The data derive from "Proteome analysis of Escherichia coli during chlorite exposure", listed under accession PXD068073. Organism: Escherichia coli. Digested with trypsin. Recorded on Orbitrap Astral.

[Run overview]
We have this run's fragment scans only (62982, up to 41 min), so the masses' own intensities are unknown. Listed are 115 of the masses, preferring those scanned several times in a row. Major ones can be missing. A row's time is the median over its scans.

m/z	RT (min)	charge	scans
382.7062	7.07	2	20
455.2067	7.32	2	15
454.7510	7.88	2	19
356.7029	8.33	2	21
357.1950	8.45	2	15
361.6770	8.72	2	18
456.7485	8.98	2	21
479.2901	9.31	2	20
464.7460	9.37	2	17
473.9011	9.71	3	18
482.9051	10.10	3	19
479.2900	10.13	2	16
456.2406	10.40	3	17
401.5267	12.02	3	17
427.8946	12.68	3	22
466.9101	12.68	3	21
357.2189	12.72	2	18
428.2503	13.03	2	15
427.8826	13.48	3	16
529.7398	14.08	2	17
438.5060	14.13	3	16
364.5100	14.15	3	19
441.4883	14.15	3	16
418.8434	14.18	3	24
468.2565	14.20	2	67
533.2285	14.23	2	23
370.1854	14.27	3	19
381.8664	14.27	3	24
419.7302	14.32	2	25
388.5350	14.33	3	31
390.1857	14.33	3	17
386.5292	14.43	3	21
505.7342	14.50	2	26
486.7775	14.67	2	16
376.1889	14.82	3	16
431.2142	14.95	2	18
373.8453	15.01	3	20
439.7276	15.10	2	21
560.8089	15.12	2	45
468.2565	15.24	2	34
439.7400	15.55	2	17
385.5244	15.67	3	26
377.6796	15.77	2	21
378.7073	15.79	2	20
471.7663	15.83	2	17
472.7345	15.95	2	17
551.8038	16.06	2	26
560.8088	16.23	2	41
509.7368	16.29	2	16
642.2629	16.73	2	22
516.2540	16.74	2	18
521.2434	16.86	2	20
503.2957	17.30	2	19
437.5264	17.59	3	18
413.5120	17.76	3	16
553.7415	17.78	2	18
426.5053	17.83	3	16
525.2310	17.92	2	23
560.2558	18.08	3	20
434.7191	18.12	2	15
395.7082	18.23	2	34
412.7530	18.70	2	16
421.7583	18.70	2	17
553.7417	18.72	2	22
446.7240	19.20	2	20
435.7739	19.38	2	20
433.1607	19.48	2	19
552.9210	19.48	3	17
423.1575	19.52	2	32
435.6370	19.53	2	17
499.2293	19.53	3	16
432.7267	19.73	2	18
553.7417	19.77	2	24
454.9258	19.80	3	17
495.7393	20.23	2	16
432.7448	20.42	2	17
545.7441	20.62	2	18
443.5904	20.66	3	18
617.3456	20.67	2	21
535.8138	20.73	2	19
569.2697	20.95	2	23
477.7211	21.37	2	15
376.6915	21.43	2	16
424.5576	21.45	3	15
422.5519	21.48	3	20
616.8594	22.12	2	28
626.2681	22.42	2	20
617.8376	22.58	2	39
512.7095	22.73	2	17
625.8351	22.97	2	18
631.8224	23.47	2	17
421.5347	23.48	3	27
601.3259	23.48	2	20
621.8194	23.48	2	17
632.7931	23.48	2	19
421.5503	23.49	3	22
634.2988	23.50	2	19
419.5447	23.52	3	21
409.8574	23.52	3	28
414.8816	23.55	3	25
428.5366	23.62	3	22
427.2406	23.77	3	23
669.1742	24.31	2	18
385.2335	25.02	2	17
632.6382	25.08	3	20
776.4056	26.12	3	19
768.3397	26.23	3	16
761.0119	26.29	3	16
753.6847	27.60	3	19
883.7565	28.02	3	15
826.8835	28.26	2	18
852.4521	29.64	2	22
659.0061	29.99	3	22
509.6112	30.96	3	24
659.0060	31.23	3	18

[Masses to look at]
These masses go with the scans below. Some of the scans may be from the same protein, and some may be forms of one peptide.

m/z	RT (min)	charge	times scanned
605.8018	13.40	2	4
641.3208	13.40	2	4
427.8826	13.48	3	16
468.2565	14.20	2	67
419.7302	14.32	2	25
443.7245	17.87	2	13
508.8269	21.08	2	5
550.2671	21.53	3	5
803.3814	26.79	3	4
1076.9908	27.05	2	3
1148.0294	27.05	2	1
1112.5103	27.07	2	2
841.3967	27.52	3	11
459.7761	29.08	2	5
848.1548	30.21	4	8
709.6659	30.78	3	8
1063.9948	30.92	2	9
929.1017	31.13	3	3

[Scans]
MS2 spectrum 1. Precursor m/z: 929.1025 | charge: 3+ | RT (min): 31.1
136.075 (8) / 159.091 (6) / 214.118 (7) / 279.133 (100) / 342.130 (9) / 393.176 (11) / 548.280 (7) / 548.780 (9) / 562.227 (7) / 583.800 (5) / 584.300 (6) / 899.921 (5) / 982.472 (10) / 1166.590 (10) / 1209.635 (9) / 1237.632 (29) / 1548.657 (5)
Assignment: ERPPTTWNLAAPDEYGFYANVNPY [probable]
Peaks accounted for:
136.075 (8) (immonium Y) / 159.091 (6) (immonium W) / 214.118 (7) (internal NV) / 279.133 (100) (y2) / 342.130 (9) (internal PDE) / 393.176 (11) (y3) / 548.280 (7) (b9(2+)) / 548.780 (9) (b9(2+) isotope) / 562.227 (7) (n/a) / 583.800 (5) (b10(2+)) / 584.300 (6) (b10(2+) isotope) / 899.921 (5) (b16(2+)) / 982.472 (10) (b8) / 1166.590 (10) (b10) / 1209.635 (9) (a11) / 1237.632 (29) (b11) / 1548.657 (5) (y13)

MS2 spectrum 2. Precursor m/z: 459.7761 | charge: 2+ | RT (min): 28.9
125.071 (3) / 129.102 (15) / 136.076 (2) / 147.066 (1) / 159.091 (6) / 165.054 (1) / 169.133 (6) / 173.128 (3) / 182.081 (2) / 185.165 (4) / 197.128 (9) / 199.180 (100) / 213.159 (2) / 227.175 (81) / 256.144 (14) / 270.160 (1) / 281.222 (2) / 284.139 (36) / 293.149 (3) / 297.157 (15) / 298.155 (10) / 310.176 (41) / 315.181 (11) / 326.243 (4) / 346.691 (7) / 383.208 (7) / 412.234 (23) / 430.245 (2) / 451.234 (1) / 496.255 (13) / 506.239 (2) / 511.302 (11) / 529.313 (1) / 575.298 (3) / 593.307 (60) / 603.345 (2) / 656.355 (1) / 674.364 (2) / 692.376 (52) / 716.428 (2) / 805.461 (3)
Assignment: LIVPWKY [confident]
Peaks accounted for:
125.071 (3) (n/a) / 129.102 (15) (n/a) / 136.076 (2) (immonium Y) / 147.066 (1) (n/a) / 159.091 (6) (immonium W) / 165.054 (1) (n/a) / 169.133 (6) (internal VP-28) / 173.128 (3) (n/a) / 182.081 (2) (y1) / 185.165 (4) (internal IV-28) / 197.128 (9) (internal VP) / 199.180 (100) (a2) / 213.159 (2) (internal IV) / 227.175 (81) (b2) / 256.144 (14) (internal PW-28) / 270.160 (1) (n/a) / 281.222 (2) (n/a) / 284.139 (36) (internal PW) / 293.149 (3) (y2-17) / 297.157 (15) (y4(2+)) / 298.155 (10) (n/a) / 310.176 (41) (y2) / 315.181 (11) (internal WK) / 326.243 (4) (b3) / 346.691 (7) (y5(2+)) / 383.208 (7) (internal VPW) / 412.234 (23) (internal PWK) / 430.245 (2) (n/a) / 451.234 (1) (n/a) / 496.255 (13) (y3) / 506.239 (2) (n/a) / 511.302 (11) (internal VPWK) / 529.313 (1) (n/a) / 575.298 (3) (y4-18) / 593.307 (60) (y4) / 603.345 (2) (n/a) / 656.355 (1) (n/a) / 674.364 (2) (n/a) / 692.376 (52) (y5) / 716.428 (2) (n/a) / 805.461 (3) (y6)

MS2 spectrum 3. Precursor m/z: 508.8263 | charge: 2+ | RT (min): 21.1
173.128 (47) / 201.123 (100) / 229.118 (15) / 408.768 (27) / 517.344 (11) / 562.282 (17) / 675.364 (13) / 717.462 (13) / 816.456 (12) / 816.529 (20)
Assignment: SIVSIKLTR [probable]
Peaks accounted for:
173.128 (47) (a2) / 201.123 (100) (b2) / 229.118 (15) (n/a) / 408.768 (27) (y7(2+)) / 517.344 (11) (y4) / 562.282 (17) (n/a) / 675.364 (13) (n/a) / 717.462 (13) (y6) / 816.456 (12) (n/a) / 816.529 (20) (y7)

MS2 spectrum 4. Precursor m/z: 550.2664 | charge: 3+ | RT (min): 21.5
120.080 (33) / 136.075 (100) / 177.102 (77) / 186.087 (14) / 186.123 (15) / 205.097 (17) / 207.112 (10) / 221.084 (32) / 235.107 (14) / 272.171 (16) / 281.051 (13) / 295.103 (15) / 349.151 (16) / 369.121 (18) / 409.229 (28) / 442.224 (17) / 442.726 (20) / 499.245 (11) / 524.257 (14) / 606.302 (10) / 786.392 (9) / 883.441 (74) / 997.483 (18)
Assignment: GFYANVNPYVDHPR [confident]
Peaks accounted for:
120.080 (33) (immonium F) / 136.075 (100) (immonium Y) / 177.102 (77) (a2) / 186.087 (14) (internal AN) / 186.123 (15) (n/a) / 205.097 (17) (b2) / 207.112 (10) (internal YA-28) / 221.084 (32) (n/a) / 235.107 (14) (internal YA) / 272.171 (16) (y2) / 281.051 (13) (n/a) / 295.103 (15) (n/a) / 349.151 (16) (internal YAN) / 369.121 (18) (n/a) / 409.229 (28) (y3) / 442.224 (17) (y7(2+)) / 442.726 (20) (n/a) / 499.245 (11) (y8(2+)) / 524.257 (14) (y4) / 606.302 (10) (y5-17) / 786.392 (9) (y6) / 883.441 (74) (y7) / 997.483 (18) (y8)

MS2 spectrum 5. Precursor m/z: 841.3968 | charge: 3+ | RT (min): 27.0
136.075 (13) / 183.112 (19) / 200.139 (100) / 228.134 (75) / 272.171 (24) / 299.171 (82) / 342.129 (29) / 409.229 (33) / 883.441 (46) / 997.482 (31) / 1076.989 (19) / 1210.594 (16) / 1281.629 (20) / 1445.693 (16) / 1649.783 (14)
Compared with scan 4, this peptide measures about 873.39 Da heavier. Recurring here: that scan's y2, y3, y7 and y8.
Assignment: NLAAPDEYGFYANVNPYVDHPR [probable]
Peaks accounted for:
136.075 (13) (immonium Y) / 183.112 (19) (n/a) / 200.139 (100) (a2) / 228.134 (75) (b2) / 272.171 (24) (y2) / 299.171 (82) (b3) / 342.129 (29) (internal PDE) / 409.229 (33) (y3) / 883.441 (46) (y7) / 997.482 (31) (y8) / 1076.989 (19) (y18(2+)) / 1210.594 (16) (y10) / 1281.629 (20) (y11) / 1445.693 (16) (n/a) / 1649.783 (14) (n/a)

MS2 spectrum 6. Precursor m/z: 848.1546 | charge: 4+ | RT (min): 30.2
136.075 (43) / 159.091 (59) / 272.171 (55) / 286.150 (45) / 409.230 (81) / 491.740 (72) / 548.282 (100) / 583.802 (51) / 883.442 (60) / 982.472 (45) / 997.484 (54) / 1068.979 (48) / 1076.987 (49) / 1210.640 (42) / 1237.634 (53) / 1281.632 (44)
Compared with scan 1, this peptide measures about 604.30 Da heavier. The peaks in common include that scan's b8, b9(2+), b10(2+) and b11. Moved by the same mass: that scan's y2 to 883.442 (y7 here), y3 to 997.484 (y8 here).
Assignment: ERPPTTWNLAAPDEYGFYANVNPYVDHPR [probable]
Peaks accounted for:
136.075 (43) (immonium Y) / 159.091 (59) (immonium W) / 272.171 (55) (y2) / 286.150 (45) (b2) / 409.230 (81) (y3) / 491.740 (72) (b8(2+)) / 548.282 (100) (b9(2+)) / 583.802 (51) (b10(2+)) / 883.442 (60) (y7) / 982.472 (45) (b8) / 997.484 (54) (y8) / 1068.979 (48) (n/a) / 1076.987 (49) (y18(2+)) / 1210.640 (42) (n/a) / 1237.634 (53) (b11) / 1281.632 (44) (y11)

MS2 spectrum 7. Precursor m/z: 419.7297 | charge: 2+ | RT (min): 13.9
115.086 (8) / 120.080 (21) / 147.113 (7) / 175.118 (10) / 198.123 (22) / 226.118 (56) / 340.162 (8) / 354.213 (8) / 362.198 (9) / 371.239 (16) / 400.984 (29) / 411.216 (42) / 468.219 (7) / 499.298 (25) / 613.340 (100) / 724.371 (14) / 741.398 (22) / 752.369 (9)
Assignment: PQNGAPVR [confident]
Peaks accounted for:
115.086 (8) (n/a) / 120.080 (21) (n/a) / 147.113 (7) (n/a) / 175.118 (10) (y1) / 198.123 (22) (a2) / 226.118 (56) (b2) / 340.162 (8) (b3) / 354.213 (8) (y3-17) / 362.198 (9) (n/a) / 371.239 (16) (y3) / 400.984 (29) (n/a) / 411.216 (42) (precursor-17(2+)) / 468.219 (7) (b5) / 499.298 (25) (y5) / 613.340 (100) (y6) / 724.371 (14) (y7-17) / 741.398 (22) (y7) / 752.369 (9) (n/a)

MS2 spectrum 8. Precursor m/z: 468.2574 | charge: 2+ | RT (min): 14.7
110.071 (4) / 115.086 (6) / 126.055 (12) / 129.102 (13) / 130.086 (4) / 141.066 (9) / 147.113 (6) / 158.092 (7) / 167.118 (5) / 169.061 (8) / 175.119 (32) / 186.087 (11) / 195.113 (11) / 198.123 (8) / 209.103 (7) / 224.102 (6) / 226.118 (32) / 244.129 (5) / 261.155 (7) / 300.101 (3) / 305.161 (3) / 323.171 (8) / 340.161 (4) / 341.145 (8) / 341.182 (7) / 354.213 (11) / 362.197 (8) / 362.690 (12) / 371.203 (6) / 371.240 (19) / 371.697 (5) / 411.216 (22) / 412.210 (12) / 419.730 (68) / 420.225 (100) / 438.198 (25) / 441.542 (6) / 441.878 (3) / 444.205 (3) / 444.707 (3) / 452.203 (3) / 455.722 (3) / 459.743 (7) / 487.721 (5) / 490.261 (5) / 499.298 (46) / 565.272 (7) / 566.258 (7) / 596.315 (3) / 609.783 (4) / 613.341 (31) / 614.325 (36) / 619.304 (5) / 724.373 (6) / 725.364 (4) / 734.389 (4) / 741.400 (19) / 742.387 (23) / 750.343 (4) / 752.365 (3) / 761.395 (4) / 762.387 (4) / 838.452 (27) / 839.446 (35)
Compared with scan 7, the neutral mass is about 97.06 Da heavier. Shared peaks include scan 7's y1, y3, y5, y6 and y7. Shifted by that mass: that scan's b2 to 323.171 (b3 here), b5 to 565.272 (b6 here).
Assignment: PPQNGAPVR [confident]
Peaks accounted for:
110.071 (4) (n/a) / 115.086 (6) (n/a) / 126.055 (12) (n/a) / 129.102 (13) (n/a) / 130.086 (4) (n/a) / 141.066 (9) (n/a) / 147.113 (6) (n/a) / 158.092 (7) (y1-17) / 167.118 (5) (a2) / 169.061 (8) (n/a) / 175.119 (32) (y1) / 186.087 (11) (n/a) / 195.113 (11) (b2) / 198.123 (8) (internal PQ-28) / 209.103 (7) (n/a) / 224.102 (6) (n/a) / 226.118 (32) (internal PQ) / 244.129 (5) (n/a) / 261.155 (7) (n/a) / 300.101 (3) (n/a) / 305.161 (3) (b3-18) / 323.171 (8) (b3) / 340.161 (4) (internal PQN) / 341.145 (8) (n/a) / 341.182 (7) (n/a) / 354.213 (11) (y3-17) / 362.197 (8) (n/a) / 362.690 (12) (y7-17(2+)) / 371.203 (6) (y7(2+)) / 371.240 (19) (y3) / 371.697 (5) (n/a) / 411.216 (22) (y8-17(2+)) / 412.210 (12) (n/a) / 419.730 (68) (y8(2+)) / 420.225 (100) (n/a) / 438.198 (25) (n/a) / 441.542 (6) (n/a) / 441.878 (3) (n/a) / 444.205 (3) (n/a) / 444.707 (3) (n/a) / 452.203 (3) (n/a) / 455.722 (3) (n/a) / 459.743 (7) (precursor-17(2+)) / 487.721 (5) (n/a) / 490.261 (5) (n/a) / 499.298 (46) (y5) / 565.272 (7) (b6) / 566.258 (7) (n/a) / 596.315 (3) (y6-17) / 609.783 (4) (n/a) / 613.341 (31) (y6) / 614.325 (36) (n/a) / 619.304 (5) (n/a) / 724.373 (6) (y7-17) / 725.364 (4) (n/a) / 734.389 (4) (n/a) / 741.400 (19) (y7) / 742.387 (23) (n/a) / 750.343 (4) (n/a) / 752.365 (3) (n/a) / 761.395 (4) (b8) / 762.387 (4) (n/a) / 838.452 (27) (y8) / 839.446 (35) (n/a)

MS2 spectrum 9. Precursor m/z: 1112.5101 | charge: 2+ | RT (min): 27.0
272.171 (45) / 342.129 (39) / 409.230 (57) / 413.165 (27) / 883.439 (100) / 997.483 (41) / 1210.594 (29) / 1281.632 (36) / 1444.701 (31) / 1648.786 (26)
Compared with scan 5, this peptide measures about 298.16 Da lighter. Shared peaks include scan 5's y2, y3, y7, y8, y10 and y11.
Assignment: APDEYGFYANVNPYVDHPR [confident]
Peaks accounted for:
272.171 (45) (y2) / 342.129 (39) (internal PDE) / 409.230 (57) (y3) / 413.165 (27) (b4) / 883.439 (100) (y7) / 997.483 (41) (y8) / 1210.594 (29) (y10) / 1281.632 (36) (y11) / 1444.701 (31) (y12) / 1648.786 (26) (y14)

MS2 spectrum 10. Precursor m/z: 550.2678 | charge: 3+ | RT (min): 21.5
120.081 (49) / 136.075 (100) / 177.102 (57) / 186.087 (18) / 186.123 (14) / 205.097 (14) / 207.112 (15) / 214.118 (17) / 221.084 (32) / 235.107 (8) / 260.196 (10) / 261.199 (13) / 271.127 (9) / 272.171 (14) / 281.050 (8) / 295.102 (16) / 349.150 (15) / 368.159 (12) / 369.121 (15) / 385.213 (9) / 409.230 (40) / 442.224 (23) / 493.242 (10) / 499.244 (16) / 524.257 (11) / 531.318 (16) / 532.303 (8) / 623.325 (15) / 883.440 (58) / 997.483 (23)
Same precursor as scan 4 and at about the same time. Recurring here: that scan's b2, y2, y3, y4, y7, y7(2+), y8 and y8(2+).
Assignment: GFYANVNPYVDHPR [confident]
Peaks accounted for:
120.081 (49) (immonium F) / 136.075 (100) (immonium Y) / 177.102 (57) (a2) / 186.087 (18) (internal AN) / 186.123 (14) (internal NV-28) / 205.097 (14) (b2) / 207.112 (15) (internal YA-28) / 214.118 (17) (internal NV) / 221.084 (32) (n/a) / 235.107 (8) (internal YA) / 260.196 (10) (n/a) / 261.199 (13) (n/a) / 271.127 (9) (n/a) / 272.171 (14) (y2) / 281.050 (8) (n/a) / 295.102 (16) (n/a) / 349.150 (15) (internal YAN) / 368.159 (12) (b3) / 369.121 (15) (n/a) / 385.213 (9) (n/a) / 409.230 (40) (y3) / 442.224 (23) (y7(2+)) / 493.242 (10) (n/a) / 499.244 (16) (y8(2+)) / 524.257 (11) (y4) / 531.318 (16) (n/a) / 532.303 (8) (n/a) / 623.325 (15) (y5) / 883.440 (58) (y7) / 997.483 (23) (y8)

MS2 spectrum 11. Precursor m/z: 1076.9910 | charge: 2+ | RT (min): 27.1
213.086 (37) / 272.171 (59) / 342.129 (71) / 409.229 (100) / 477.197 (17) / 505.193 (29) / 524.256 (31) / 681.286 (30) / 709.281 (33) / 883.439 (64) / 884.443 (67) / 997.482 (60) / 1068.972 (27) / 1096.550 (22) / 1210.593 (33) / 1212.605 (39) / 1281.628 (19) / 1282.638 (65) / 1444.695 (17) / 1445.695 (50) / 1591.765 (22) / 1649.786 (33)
Relative to scan 9, this peptide measures about 71.04 Da lighter. Recurring here: scan 9's y2, y3, y7, y8, y10, y11 and y12. Moved by the same mass: scan 9's b4 to 342.129 (b3 here).
Assignment: PDEYGFYANVNPYVDHPR [confident]
Peaks accounted for:
213.086 (37) (b2) / 272.171 (59) (y2) / 342.129 (71) (b3) / 409.229 (100) (y3) / 477.197 (17) (a4) / 505.193 (29) (b4) / 524.256 (31) (y4) / 681.286 (30) (a6) / 709.281 (33) (b6) / 883.439 (64) (y7) / 884.443 (67) (y7 isotope) / 997.482 (60) (y8) / 1068.972 (27) (n/a) / 1096.550 (22) (y9) / 1210.593 (33) (y10) / 1212.605 (39) (n/a) / 1281.628 (19) (y11) / 1282.638 (65) (n/a) / 1444.695 (17) (y12) / 1445.695 (50) (n/a) / 1591.765 (22) (y13) / 1649.786 (33) (n/a)

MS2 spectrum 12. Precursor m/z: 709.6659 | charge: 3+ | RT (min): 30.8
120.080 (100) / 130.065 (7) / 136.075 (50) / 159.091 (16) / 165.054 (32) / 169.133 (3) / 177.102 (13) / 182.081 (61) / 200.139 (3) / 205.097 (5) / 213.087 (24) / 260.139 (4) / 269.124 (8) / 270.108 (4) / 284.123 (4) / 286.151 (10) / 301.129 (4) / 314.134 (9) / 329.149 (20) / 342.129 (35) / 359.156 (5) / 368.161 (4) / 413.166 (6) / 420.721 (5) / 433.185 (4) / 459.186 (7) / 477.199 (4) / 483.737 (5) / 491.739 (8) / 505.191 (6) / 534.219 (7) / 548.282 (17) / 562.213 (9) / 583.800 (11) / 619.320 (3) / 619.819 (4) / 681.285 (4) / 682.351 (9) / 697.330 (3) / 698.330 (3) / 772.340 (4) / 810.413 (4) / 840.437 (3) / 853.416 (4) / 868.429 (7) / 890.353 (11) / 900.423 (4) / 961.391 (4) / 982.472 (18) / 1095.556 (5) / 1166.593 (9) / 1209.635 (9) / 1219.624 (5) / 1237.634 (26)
Relative to scan 1, this peptide measures about 658.31 Da lighter. Recurring here: scan 1's b8, b9(2+), b10, b10(2+) and b11. Shifted by that mass: that scan's y13 to 890.353 (y7 here).
Assignment: ERPPTTWNLAAPDEYGFY [confident]
Peaks accounted for:
120.080 (100) (immonium F) / 130.065 (7) (n/a) / 136.075 (50) (immonium Y) / 159.091 (16) (immonium W) / 165.054 (32) (n/a) / 169.133 (3) (n/a) / 177.102 (13) (internal GF-28) / 182.081 (61) (y1) / 200.139 (3) (n/a) / 205.097 (5) (internal GF) / 213.087 (24) (internal PD) / 260.139 (4) (n/a) / 269.124 (8) (b2-17) / 270.108 (4) (n/a) / 284.123 (4) (internal APD) / 286.151 (10) (b2) / 301.129 (4) (internal WN) / 314.134 (9) (n/a) / 329.149 (20) (y2) / 342.129 (35) (internal PDE) / 359.156 (5) (n/a) / 368.161 (4) (y3-18) / 413.166 (6) (internal APDE) / 420.721 (5) (n/a) / 433.185 (4) (n/a) / 459.186 (7) (n/a) / 477.199 (4) (n/a) / 483.737 (5) (n/a) / 491.739 (8) (b8(2+)) / 505.191 (6) (internal PDEY) / 534.219 (7) (n/a) / 548.282 (17) (b9(2+)) / 562.213 (9) (internal PDEYG) / 583.800 (11) (b10(2+)) / 619.320 (3) (b11(2+)) / 619.819 (4) (b11(2+) isotope) / 681.285 (4) (n/a) / 682.351 (9) (b6) / 697.330 (3) (internal PPTTWN) / 698.330 (3) (n/a) / 772.340 (4) (n/a) / 810.413 (4) (n/a) / 840.437 (3) (a7) / 853.416 (4) (n/a) / 868.429 (7) (b7) / 890.353 (11) (y7) / 900.423 (4) (n/a) / 961.391 (4) (y8) / 982.472 (18) (b8) / 1095.556 (5) (b9) / 1166.593 (9) (b10) / 1209.635 (9) (a11) / 1219.624 (5) (b11-18) / 1237.634 (26) (b11)

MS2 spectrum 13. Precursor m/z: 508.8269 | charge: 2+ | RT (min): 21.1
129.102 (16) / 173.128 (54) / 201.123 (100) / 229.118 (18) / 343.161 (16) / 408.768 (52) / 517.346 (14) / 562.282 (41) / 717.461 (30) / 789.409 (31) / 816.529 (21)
The same precursor as scan 3 and at about the same time. The peaks in common include that scan's b2, y4, y6, y7 and y7(2+).
Assignment: SIVSIKLTR [probable]
Peaks accounted for:
129.102 (16) (n/a) / 173.128 (54) (a2) / 201.123 (100) (b2) / 229.118 (18) (n/a) / 343.161 (16) (n/a) / 408.768 (52) (y7(2+)) / 517.346 (14) (y4) / 562.282 (41) (n/a) / 717.461 (30) (y6) / 789.409 (31) (n/a) / 816.529 (21) (y7)

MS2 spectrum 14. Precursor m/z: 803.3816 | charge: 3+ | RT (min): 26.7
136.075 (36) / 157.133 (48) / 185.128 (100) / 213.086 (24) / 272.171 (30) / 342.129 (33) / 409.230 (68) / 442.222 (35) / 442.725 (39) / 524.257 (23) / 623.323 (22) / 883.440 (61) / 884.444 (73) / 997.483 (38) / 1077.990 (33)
Against scan 5, the neutral mass is about 114.05 Da lighter. Shared peaks include that scan's y2, y3, y7 and y8. Moved by the same mass: that scan's b3 to 185.128 (b2 here).
Assignment: LAAPDEYGFYANVNPYVDHPR [probable]
Peaks accounted for:
136.075 (36) (immonium Y) / 157.133 (48) (a2) / 185.128 (100) (b2) / 213.086 (24) (internal PD) / 272.171 (30) (y2) / 342.129 (33) (internal PDE) / 409.230 (68) (y3) / 442.222 (35) (y7(2+)) / 442.725 (39) (n/a) / 524.257 (23) (y4) / 623.323 (22) (y5) / 883.440 (61) (y7) / 884.444 (73) (n/a) / 997.483 (38) (y8) / 1077.990 (33) (n/a)

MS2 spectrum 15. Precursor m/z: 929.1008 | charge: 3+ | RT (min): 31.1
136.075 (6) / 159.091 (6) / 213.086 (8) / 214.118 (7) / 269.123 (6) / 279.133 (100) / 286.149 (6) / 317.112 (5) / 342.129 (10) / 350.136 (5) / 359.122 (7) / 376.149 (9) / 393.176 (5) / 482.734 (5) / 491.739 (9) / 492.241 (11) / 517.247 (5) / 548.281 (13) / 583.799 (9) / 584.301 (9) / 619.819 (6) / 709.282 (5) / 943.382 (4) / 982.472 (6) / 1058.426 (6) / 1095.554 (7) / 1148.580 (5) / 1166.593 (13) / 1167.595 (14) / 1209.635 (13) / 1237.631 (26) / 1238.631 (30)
The same precursor as scan 1 and at about the same time. The peaks in common include scan 1's b8, b9(2+), b10, b10(2+), b11, y2 and y3.
Assignment: ERPPTTWNLAAPDEYGFYANVNPY [probable]
Peaks accounted for:
136.075 (6) (immonium Y) / 159.091 (6) (immonium W) / 213.086 (8) (internal PD) / 214.118 (7) (internal NV) / 269.123 (6) (b2-17) / 279.133 (100) (y2) / 286.149 (6) (b2) / 317.112 (5) (n/a) / 342.129 (10) (internal PDE) / 350.136 (5) (internal EYG) / 359.122 (7) (n/a) / 376.149 (9) (y3-17) / 393.176 (5) (y3) / 482.734 (5) (b8-18(2+)) / 491.739 (9) (b8(2+)) / 492.241 (11) (y4) / 517.247 (5) (n/a) / 548.281 (13) (b9(2+)) / 583.799 (9) (b10(2+)) / 584.301 (9) (b10(2+) isotope) / 619.819 (6) (n/a) / 709.282 (5) (internal PDEYGF) / 943.382 (4) (n/a) / 982.472 (6) (b8) / 1058.426 (6) (n/a) / 1095.554 (7) (b9) / 1148.580 (5) (b10-18) / 1166.593 (13) (b10) / 1167.595 (14) (b10 isotope) / 1209.635 (13) (a11) / 1237.631 (26) (b11) / 1238.631 (30) (b11 isotope)

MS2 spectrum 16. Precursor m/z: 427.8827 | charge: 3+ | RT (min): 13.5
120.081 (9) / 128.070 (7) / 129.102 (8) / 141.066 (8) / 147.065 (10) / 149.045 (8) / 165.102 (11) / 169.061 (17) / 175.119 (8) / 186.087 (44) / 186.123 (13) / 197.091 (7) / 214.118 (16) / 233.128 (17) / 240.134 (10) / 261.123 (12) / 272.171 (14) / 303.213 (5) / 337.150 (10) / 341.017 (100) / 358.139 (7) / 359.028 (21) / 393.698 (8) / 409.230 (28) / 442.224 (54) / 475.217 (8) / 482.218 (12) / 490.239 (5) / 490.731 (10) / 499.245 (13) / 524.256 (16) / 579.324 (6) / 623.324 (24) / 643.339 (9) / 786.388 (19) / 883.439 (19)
Compared with scan 4, this peptide measures about 367.15 Da lighter. Shared peaks include scan 4's y2, y3, y4, y6, y7, y7(2+) and y8(2+).
Assignment: ANVNPYVDHPR [confident]
Peaks accounted for:
120.081 (9) (n/a) / 128.070 (7) (n/a) / 129.102 (8) (n/a) / 141.066 (8) (n/a) / 147.065 (10) (n/a) / 149.045 (8) (n/a) / 165.102 (11) (n/a) / 169.061 (17) (b2-17) / 175.119 (8) (y1) / 186.087 (44) (b2) / 186.123 (13) (internal NV-28) / 197.091 (7) (n/a) / 214.118 (16) (internal NV) / 233.128 (17) (internal PY-28) / 240.134 (10) (n/a) / 261.123 (12) (internal PY) / 272.171 (14) (y2) / 303.213 (5) (n/a) / 337.150 (10) (n/a) / 341.017 (100) (n/a) / 358.139 (7) (n/a) / 359.028 (21) (n/a) / 393.698 (8) (y6(2+)) / 409.230 (28) (y3) / 442.224 (54) (y7(2+)) / 475.217 (8) (internal PYVD) / 482.218 (12) (n/a) / 490.239 (5) (y8-18(2+)) / 490.731 (10) (y8-17(2+)) / 499.245 (13) (y8(2+)) / 524.256 (16) (y4) / 579.324 (6) (n/a) / 623.324 (24) (y5) / 643.339 (9) (n/a) / 786.388 (19) (y6) / 883.439 (19) (y7)

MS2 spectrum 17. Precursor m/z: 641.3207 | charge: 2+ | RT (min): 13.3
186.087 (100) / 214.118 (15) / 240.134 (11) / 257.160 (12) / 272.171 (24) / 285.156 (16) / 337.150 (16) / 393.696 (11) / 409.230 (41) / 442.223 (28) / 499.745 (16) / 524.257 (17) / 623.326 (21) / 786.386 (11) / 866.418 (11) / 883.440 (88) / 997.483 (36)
The same neutral mass as scan 16, at another charge and at about the same time. Recurring here: scan 16's y2, y3, y4, y5, y6, y6(2+), y7 and y7(2+).
Assignment: ANVNPYVDHPR [confident]
Peaks accounted for:
186.087 (100) (b2) / 214.118 (15) (internal NV) / 240.134 (11) (n/a) / 257.160 (12) (a3) / 272.171 (24) (y2) / 285.156 (16) (b3) / 337.150 (16) (n/a) / 393.696 (11) (y6(2+)) / 409.230 (41) (y3) / 442.223 (28) (y7(2+)) / 499.745 (16) (n/a) / 524.257 (17) (y4) / 623.326 (21) (y5) / 786.386 (11) (y6) / 866.418 (11) (y7-17) / 883.440 (88) (y7) / 997.483 (36) (y8)

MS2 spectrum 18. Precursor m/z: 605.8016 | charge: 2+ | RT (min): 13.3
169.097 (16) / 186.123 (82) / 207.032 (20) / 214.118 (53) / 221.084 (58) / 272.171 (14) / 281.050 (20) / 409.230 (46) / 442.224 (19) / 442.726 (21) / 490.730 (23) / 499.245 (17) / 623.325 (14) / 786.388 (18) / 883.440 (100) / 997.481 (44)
Relative to scan 16, the neutral mass is about 71.04 Da lighter. Recurring here: scan 16's y2, y3, y5, y6, y7, y7(2+) and y8(2+).
Assignment: NVNPYVDHPR [confident]
Peaks accounted for:
169.097 (16) (n/a) / 186.123 (82) (a2) / 207.032 (20) (n/a) / 214.118 (53) (b2) / 221.084 (58) (n/a) / 272.171 (14) (y2) / 281.050 (20) (n/a) / 409.230 (46) (y3) / 442.224 (19) (y7(2+)) / 442.726 (21) (y7(2+) isotope) / 490.730 (23) (y8-17(2+)) / 499.245 (17) (y8(2+)) / 623.325 (14) (y5) / 786.388 (18) (y6) / 883.440 (100) (y7) / 997.481 (44) (y8)

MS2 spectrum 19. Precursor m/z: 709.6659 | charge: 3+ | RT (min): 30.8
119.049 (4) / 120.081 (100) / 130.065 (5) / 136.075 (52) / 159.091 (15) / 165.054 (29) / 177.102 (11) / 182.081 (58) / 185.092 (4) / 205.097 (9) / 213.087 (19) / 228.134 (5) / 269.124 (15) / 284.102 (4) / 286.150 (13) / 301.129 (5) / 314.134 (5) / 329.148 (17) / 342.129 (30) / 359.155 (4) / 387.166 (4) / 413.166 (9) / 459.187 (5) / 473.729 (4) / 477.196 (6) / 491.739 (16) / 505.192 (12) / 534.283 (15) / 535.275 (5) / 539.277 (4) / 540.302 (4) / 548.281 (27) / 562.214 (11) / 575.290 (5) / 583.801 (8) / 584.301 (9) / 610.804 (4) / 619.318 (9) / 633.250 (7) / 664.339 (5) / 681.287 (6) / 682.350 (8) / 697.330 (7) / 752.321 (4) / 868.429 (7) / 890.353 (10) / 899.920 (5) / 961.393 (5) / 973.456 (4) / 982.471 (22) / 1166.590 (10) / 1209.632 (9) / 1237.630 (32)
The same precursor as scan 12 and at about the same time. The peaks in common include that scan's b10, b10(2+), b11, b11(2+), y1, y2, y7 and y8.
Assignment: ERPPTTWNLAAPDEYGFY [confident]
Peaks accounted for:
119.049 (4) (n/a) / 120.081 (100) (immonium F) / 130.065 (5) (n/a) / 136.075 (52) (immonium Y) / 159.091 (15) (immonium W) / 165.054 (29) (n/a) / 177.102 (11) (internal GF-28) / 182.081 (58) (y1) / 185.092 (4) (internal PD-28) / 205.097 (9) (internal GF) / 213.087 (19) (internal PD) / 228.134 (5) (internal NL) / 269.124 (15) (b2-17) / 284.102 (4) (n/a) / 286.150 (13) (b2) / 301.129 (5) (internal WN) / 314.134 (5) (n/a) / 329.148 (17) (y2) / 342.129 (30) (internal PDE) / 359.155 (4) (n/a) / 387.166 (4) (n/a) / 413.166 (9) (internal APDE) / 459.187 (5) (n/a) / 473.729 (4) (n/a) / 477.196 (6) (n/a) / 491.739 (16) (b8(2+)) / 505.192 (12) (internal PDEY) / 534.283 (15) (n/a) / 535.275 (5) (n/a) / 539.277 (4) (b9-18(2+)) / 540.302 (4) (n/a) / 548.281 (27) (b9(2+)) / 562.214 (11) (internal PDEYG) / 575.290 (5) (b10-17(2+)) / 583.801 (8) (b10(2+)) / 584.301 (9) (b10(2+) isotope) / 610.804 (4) (b11-17(2+)) / 619.318 (9) (b11(2+)) / 633.250 (7) (n/a) / 664.339 (5) (b6-18) / 681.287 (6) (n/a) / 682.350 (8) (b6) / 697.330 (7) (internal PPTTWN) / 752.321 (4) (n/a) / 868.429 (7) (b7) / 890.353 (10) (y7) / 899.920 (5) (b16(2+)) / 961.393 (5) (y8) / 973.456 (4) (b17(2+)) / 982.471 (22) (b8) / 1166.590 (10) (b10) / 1209.632 (9) (a11) / 1237.630 (32) (b11)

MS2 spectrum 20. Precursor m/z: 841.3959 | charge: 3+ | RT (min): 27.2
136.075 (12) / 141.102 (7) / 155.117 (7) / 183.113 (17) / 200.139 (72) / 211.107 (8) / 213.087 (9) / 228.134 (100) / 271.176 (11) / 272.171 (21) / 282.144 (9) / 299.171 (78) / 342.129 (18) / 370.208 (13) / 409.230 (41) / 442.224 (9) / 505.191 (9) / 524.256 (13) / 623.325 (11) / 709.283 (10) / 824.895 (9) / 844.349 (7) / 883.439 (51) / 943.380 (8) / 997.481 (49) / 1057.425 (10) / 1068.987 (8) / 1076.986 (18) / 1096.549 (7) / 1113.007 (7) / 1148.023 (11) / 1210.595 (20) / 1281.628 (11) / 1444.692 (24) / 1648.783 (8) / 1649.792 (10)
The same precursor as scan 5 and at about the same time. Shared peaks include that scan's b3, y2, y3, y7, y8, y10, y11 and y18(2+).
Assignment: NLAAPDEYGFYANVNPYVDHPR [confident]
Peaks accounted for:
136.075 (12) (immonium Y) / 141.102 (7) (n/a) / 155.117 (7) (n/a) / 183.113 (17) (n/a) / 200.139 (72) (a2) / 211.107 (8) (b2-17) / 213.087 (9) (internal PD) / 228.134 (100) (b2) / 271.176 (11) (a3) / 272.171 (21) (y2) / 282.144 (9) (b3-17) / 299.171 (78) (b3) / 342.129 (18) (internal PDE) / 370.208 (13) (b4) / 409.230 (41) (y3) / 442.224 (9) (y7(2+)) / 505.191 (9) (internal PDEY) / 524.256 (13) (y4) / 623.325 (11) (y5) / 709.283 (10) (internal PDEYGF) / 824.895 (9) (y14(2+)) / 844.349 (7) (n/a) / 883.439 (51) (y7) / 943.380 (8) (n/a) / 997.481 (49) (y8) / 1057.425 (10) (n/a) / 1068.987 (8) (n/a) / 1076.986 (18) (y18(2+)) / 1096.549 (7) (y9) / 1113.007 (7) (n/a) / 1148.023 (11) (y20(2+)) / 1210.595 (20) (y10) / 1281.628 (11) (y11) / 1444.692 (24) (y12) / 1648.783 (8) (y14) / 1649.792 (10) (y14 isotope)

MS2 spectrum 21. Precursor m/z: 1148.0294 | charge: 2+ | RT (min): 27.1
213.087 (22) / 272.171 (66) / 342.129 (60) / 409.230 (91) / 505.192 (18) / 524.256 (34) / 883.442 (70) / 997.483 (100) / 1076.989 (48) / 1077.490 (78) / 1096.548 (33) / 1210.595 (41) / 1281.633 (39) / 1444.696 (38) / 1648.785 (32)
Against scan 9, this peptide measures about 71.04 Da heavier. The peaks in common include scan 9's y2, y3, y7, y8, y10, y11, y12 and y14.
Assignment: AAPDEYGFYANVNPYVDHPR [confident]
Peaks accounted for:
213.087 (22) (internal PD) / 272.171 (66) (y2) / 342.129 (60) (internal PDE) / 409.230 (91) (y3) / 505.192 (18) (internal PDEY) / 524.256 (34) (y4) / 883.442 (70) (y7) / 997.483 (100) (y8) / 1076.989 (48) (y18(2+)) / 1077.490 (78) (y18(2+) isotope) / 1096.548 (33) (y9) / 1210.595 (41) (y10) / 1281.633 (39) (y11) / 1444.696 (38) (y12) / 1648.785 (32) (y14)

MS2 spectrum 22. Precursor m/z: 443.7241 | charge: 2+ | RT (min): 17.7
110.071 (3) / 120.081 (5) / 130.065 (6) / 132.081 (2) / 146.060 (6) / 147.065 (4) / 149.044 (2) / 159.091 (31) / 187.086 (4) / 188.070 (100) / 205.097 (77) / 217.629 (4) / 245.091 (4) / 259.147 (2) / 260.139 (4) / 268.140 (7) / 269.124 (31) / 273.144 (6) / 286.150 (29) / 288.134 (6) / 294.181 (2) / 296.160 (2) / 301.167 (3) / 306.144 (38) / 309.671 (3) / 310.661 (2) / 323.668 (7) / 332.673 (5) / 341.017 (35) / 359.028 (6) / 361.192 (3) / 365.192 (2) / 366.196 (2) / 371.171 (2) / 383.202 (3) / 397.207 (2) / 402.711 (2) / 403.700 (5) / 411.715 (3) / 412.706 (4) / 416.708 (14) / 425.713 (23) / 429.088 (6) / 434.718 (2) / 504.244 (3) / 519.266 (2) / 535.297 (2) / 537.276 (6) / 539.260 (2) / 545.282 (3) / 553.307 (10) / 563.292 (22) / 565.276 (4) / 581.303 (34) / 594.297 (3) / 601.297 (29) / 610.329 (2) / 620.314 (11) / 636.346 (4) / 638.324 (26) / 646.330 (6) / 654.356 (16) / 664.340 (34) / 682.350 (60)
Assignment: ERPPTTW [probable]
Peaks accounted for:
110.071 (3) (n/a) / 120.081 (5) (n/a) / 130.065 (6) (n/a) / 132.081 (2) (n/a) / 146.060 (6) (n/a) / 147.065 (4) (n/a) / 149.044 (2) (n/a) / 159.091 (31) (immonium W) / 187.086 (4) (y1-18) / 188.070 (100) (n/a) / 205.097 (77) (y1) / 217.629 (4) (n/a) / 245.091 (4) (n/a) / 259.147 (2) (n/a) / 260.139 (4) (n/a) / 268.140 (7) (b2-18) / 269.124 (31) (b2-17) / 273.144 (6) (n/a) / 286.150 (29) (b2) / 288.134 (6) (y2-18) / 294.181 (2) (n/a) / 296.160 (2) (internal PPT) / 301.167 (3) (n/a) / 306.144 (38) (y2) / 309.671 (3) (n/a) / 310.661 (2) (n/a) / 323.668 (7) (n/a) / 332.673 (5) (b6-18(2+)) / 341.017 (35) (n/a) / 359.028 (6) (n/a) / 361.192 (3) (n/a) / 365.192 (2) (b3-18) / 366.196 (2) (n/a) / 371.171 (2) (n/a) / 383.202 (3) (b3) / 397.207 (2) (internal PPTT) / 402.711 (2) (n/a) / 403.700 (5) (n/a) / 411.715 (3) (n/a) / 412.706 (4) (n/a) / 416.708 (14) (n/a) / 425.713 (23) (n/a) / 429.088 (6) (n/a) / 434.718 (2) (precursor-18(2+)) / 504.244 (3) (y4) / 519.266 (2) (n/a) / 535.297 (2) (n/a) / 537.276 (6) (n/a) / 539.260 (2) (n/a) / 545.282 (3) (n/a) / 553.307 (10) (a5) / 563.292 (22) (b5-18) / 565.276 (4) (n/a) / 581.303 (34) (b5) / 594.297 (3) (n/a) / 601.297 (29) (y5) / 610.329 (2) (n/a) / 620.314 (11) (n/a) / 636.346 (4) (n/a) / 638.324 (26) (n/a) / 646.330 (6) (n/a) / 654.356 (16) (a6) / 664.340 (34) (b6-18) / 682.350 (60) (b6)

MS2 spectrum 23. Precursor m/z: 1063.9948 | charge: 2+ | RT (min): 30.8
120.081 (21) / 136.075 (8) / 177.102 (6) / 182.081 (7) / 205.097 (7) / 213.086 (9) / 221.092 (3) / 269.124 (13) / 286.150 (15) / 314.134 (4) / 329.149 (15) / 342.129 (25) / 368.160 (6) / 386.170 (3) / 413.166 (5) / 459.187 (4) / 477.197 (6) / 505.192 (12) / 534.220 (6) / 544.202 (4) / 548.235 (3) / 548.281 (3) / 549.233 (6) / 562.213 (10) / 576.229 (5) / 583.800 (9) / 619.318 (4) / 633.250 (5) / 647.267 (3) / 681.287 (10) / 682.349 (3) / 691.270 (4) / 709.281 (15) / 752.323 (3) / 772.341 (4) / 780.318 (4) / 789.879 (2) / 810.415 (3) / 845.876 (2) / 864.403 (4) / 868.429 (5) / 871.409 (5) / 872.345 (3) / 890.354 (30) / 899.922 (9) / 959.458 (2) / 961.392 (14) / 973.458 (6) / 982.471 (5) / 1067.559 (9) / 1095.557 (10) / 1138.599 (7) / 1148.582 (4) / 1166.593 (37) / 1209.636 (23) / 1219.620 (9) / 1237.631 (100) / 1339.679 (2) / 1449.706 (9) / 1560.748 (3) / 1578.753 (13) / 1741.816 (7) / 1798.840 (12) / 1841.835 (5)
The same neutral mass as scan 12, in a different charge state and at about the same time. Shared peaks include scan 12's b10, b10(2+), b11, b11(2+), y1, y2, y7 and y8.
Assignment: ERPPTTWNLAAPDEYGFY [confident]
Peaks accounted for:
120.081 (21) (immonium F) / 136.075 (8) (immonium Y) / 177.102 (6) (internal GF-28) / 182.081 (7) (y1) / 205.097 (7) (internal GF) / 213.086 (9) (internal PD) / 221.092 (3) (internal YG) / 269.124 (13) (b2-17) / 286.150 (15) (b2) / 314.134 (4) (n/a) / 329.149 (15) (y2) / 342.129 (25) (internal PDE) / 368.160 (6) (y3-18) / 386.170 (3) (y3) / 413.166 (5) (internal APDE) / 459.187 (4) (n/a) / 477.197 (6) (n/a) / 505.192 (12) (internal PDEY) / 534.220 (6) (n/a) / 544.202 (4) (n/a) / 548.235 (3) (n/a) / 548.281 (3) (b9(2+)) / 549.233 (6) (y4) / 562.213 (10) (internal PDEYG) / 576.229 (5) (n/a) / 583.800 (9) (b10(2+)) / 619.318 (4) (b11(2+)) / 633.250 (5) (n/a) / 647.267 (3) (n/a) / 681.287 (10) (n/a) / 682.349 (3) (b6) / 691.270 (4) (n/a) / 709.281 (15) (internal PDEYGF) / 752.323 (3) (n/a) / 772.341 (4) (n/a) / 780.318 (4) (n/a) / 789.879 (2) (b14(2+)) / 810.415 (3) (n/a) / 845.876 (2) (n/a) / 864.403 (4) (n/a) / 868.429 (5) (b7) / 871.409 (5) (b15(2+)) / 872.345 (3) (y7-18) / 890.354 (30) (y7) / 899.922 (9) (b16(2+)) / 959.458 (2) (n/a) / 961.392 (14) (y8) / 973.458 (6) (b17(2+)) / 982.471 (5) (b8) / 1067.559 (9) (a9) / 1095.557 (10) (b9) / 1138.599 (7) (a10) / 1148.582 (4) (b10-18) / 1166.593 (37) (b10) / 1209.636 (23) (a11) / 1219.620 (9) (b11-18) / 1237.631 (100) (b11) / 1339.679 (2) (n/a) / 1449.706 (9) (b13) / 1560.748 (3) (b14-18) / 1578.753 (13) (b14) / 1741.816 (7) (b15) / 1798.840 (12) (b16) / 1841.835 (5) (y16)

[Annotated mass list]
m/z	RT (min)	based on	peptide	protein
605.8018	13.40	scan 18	NVNPYVDHPR	msrP
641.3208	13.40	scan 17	ANVNPYVDHPR	msrP
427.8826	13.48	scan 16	ANVNPYVDHPR	msrP
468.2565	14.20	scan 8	PPQNGAPVR	msrP
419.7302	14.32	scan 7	PQNGAPVR	msrP
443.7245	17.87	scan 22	ERPPTTW	msrP
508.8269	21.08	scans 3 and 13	SIVSIKLTR	msrP
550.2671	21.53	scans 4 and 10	GFYANVNPYVDHPR	msrP
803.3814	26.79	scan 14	LAAPDEYGFYANVNPYVDHPR	msrP
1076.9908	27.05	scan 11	PDEYGFYANVNPYVDHPR	msrP
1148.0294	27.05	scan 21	AAPDEYGFYANVNPYVDHPR	msrP
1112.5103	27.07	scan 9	APDEYGFYANVNPYVDHPR	msrP
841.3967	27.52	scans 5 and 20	NLAAPDEYGFYANVNPYVDHPR	msrP
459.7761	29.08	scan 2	LIVPWKY	msrP
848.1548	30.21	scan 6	ERPPTTWNLAAPDEYGFYANVNPYVDHPR	msrP
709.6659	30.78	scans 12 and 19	ERPPTTWNLAAPDEYGFY	msrP
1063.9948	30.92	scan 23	ERPPTTWNLAAPDEYGFY	msrP
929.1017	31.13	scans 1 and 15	ERPPTTWNLAAPDEYGFYANVNPY	msrP

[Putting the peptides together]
- Scans 1, 2, 3, 4, 5, 6, 7, 8, 9, 10, 11, 12, 13, 14, 15, 16, 17, 18, 19, 20, 21, 22 and 23: 16 peptides of Protein-methionine-sulfoxide reductase catalytic subunit MsrP (msrP, P76342). These scans cover residues 230-245 and 252-289 of its 334 residues.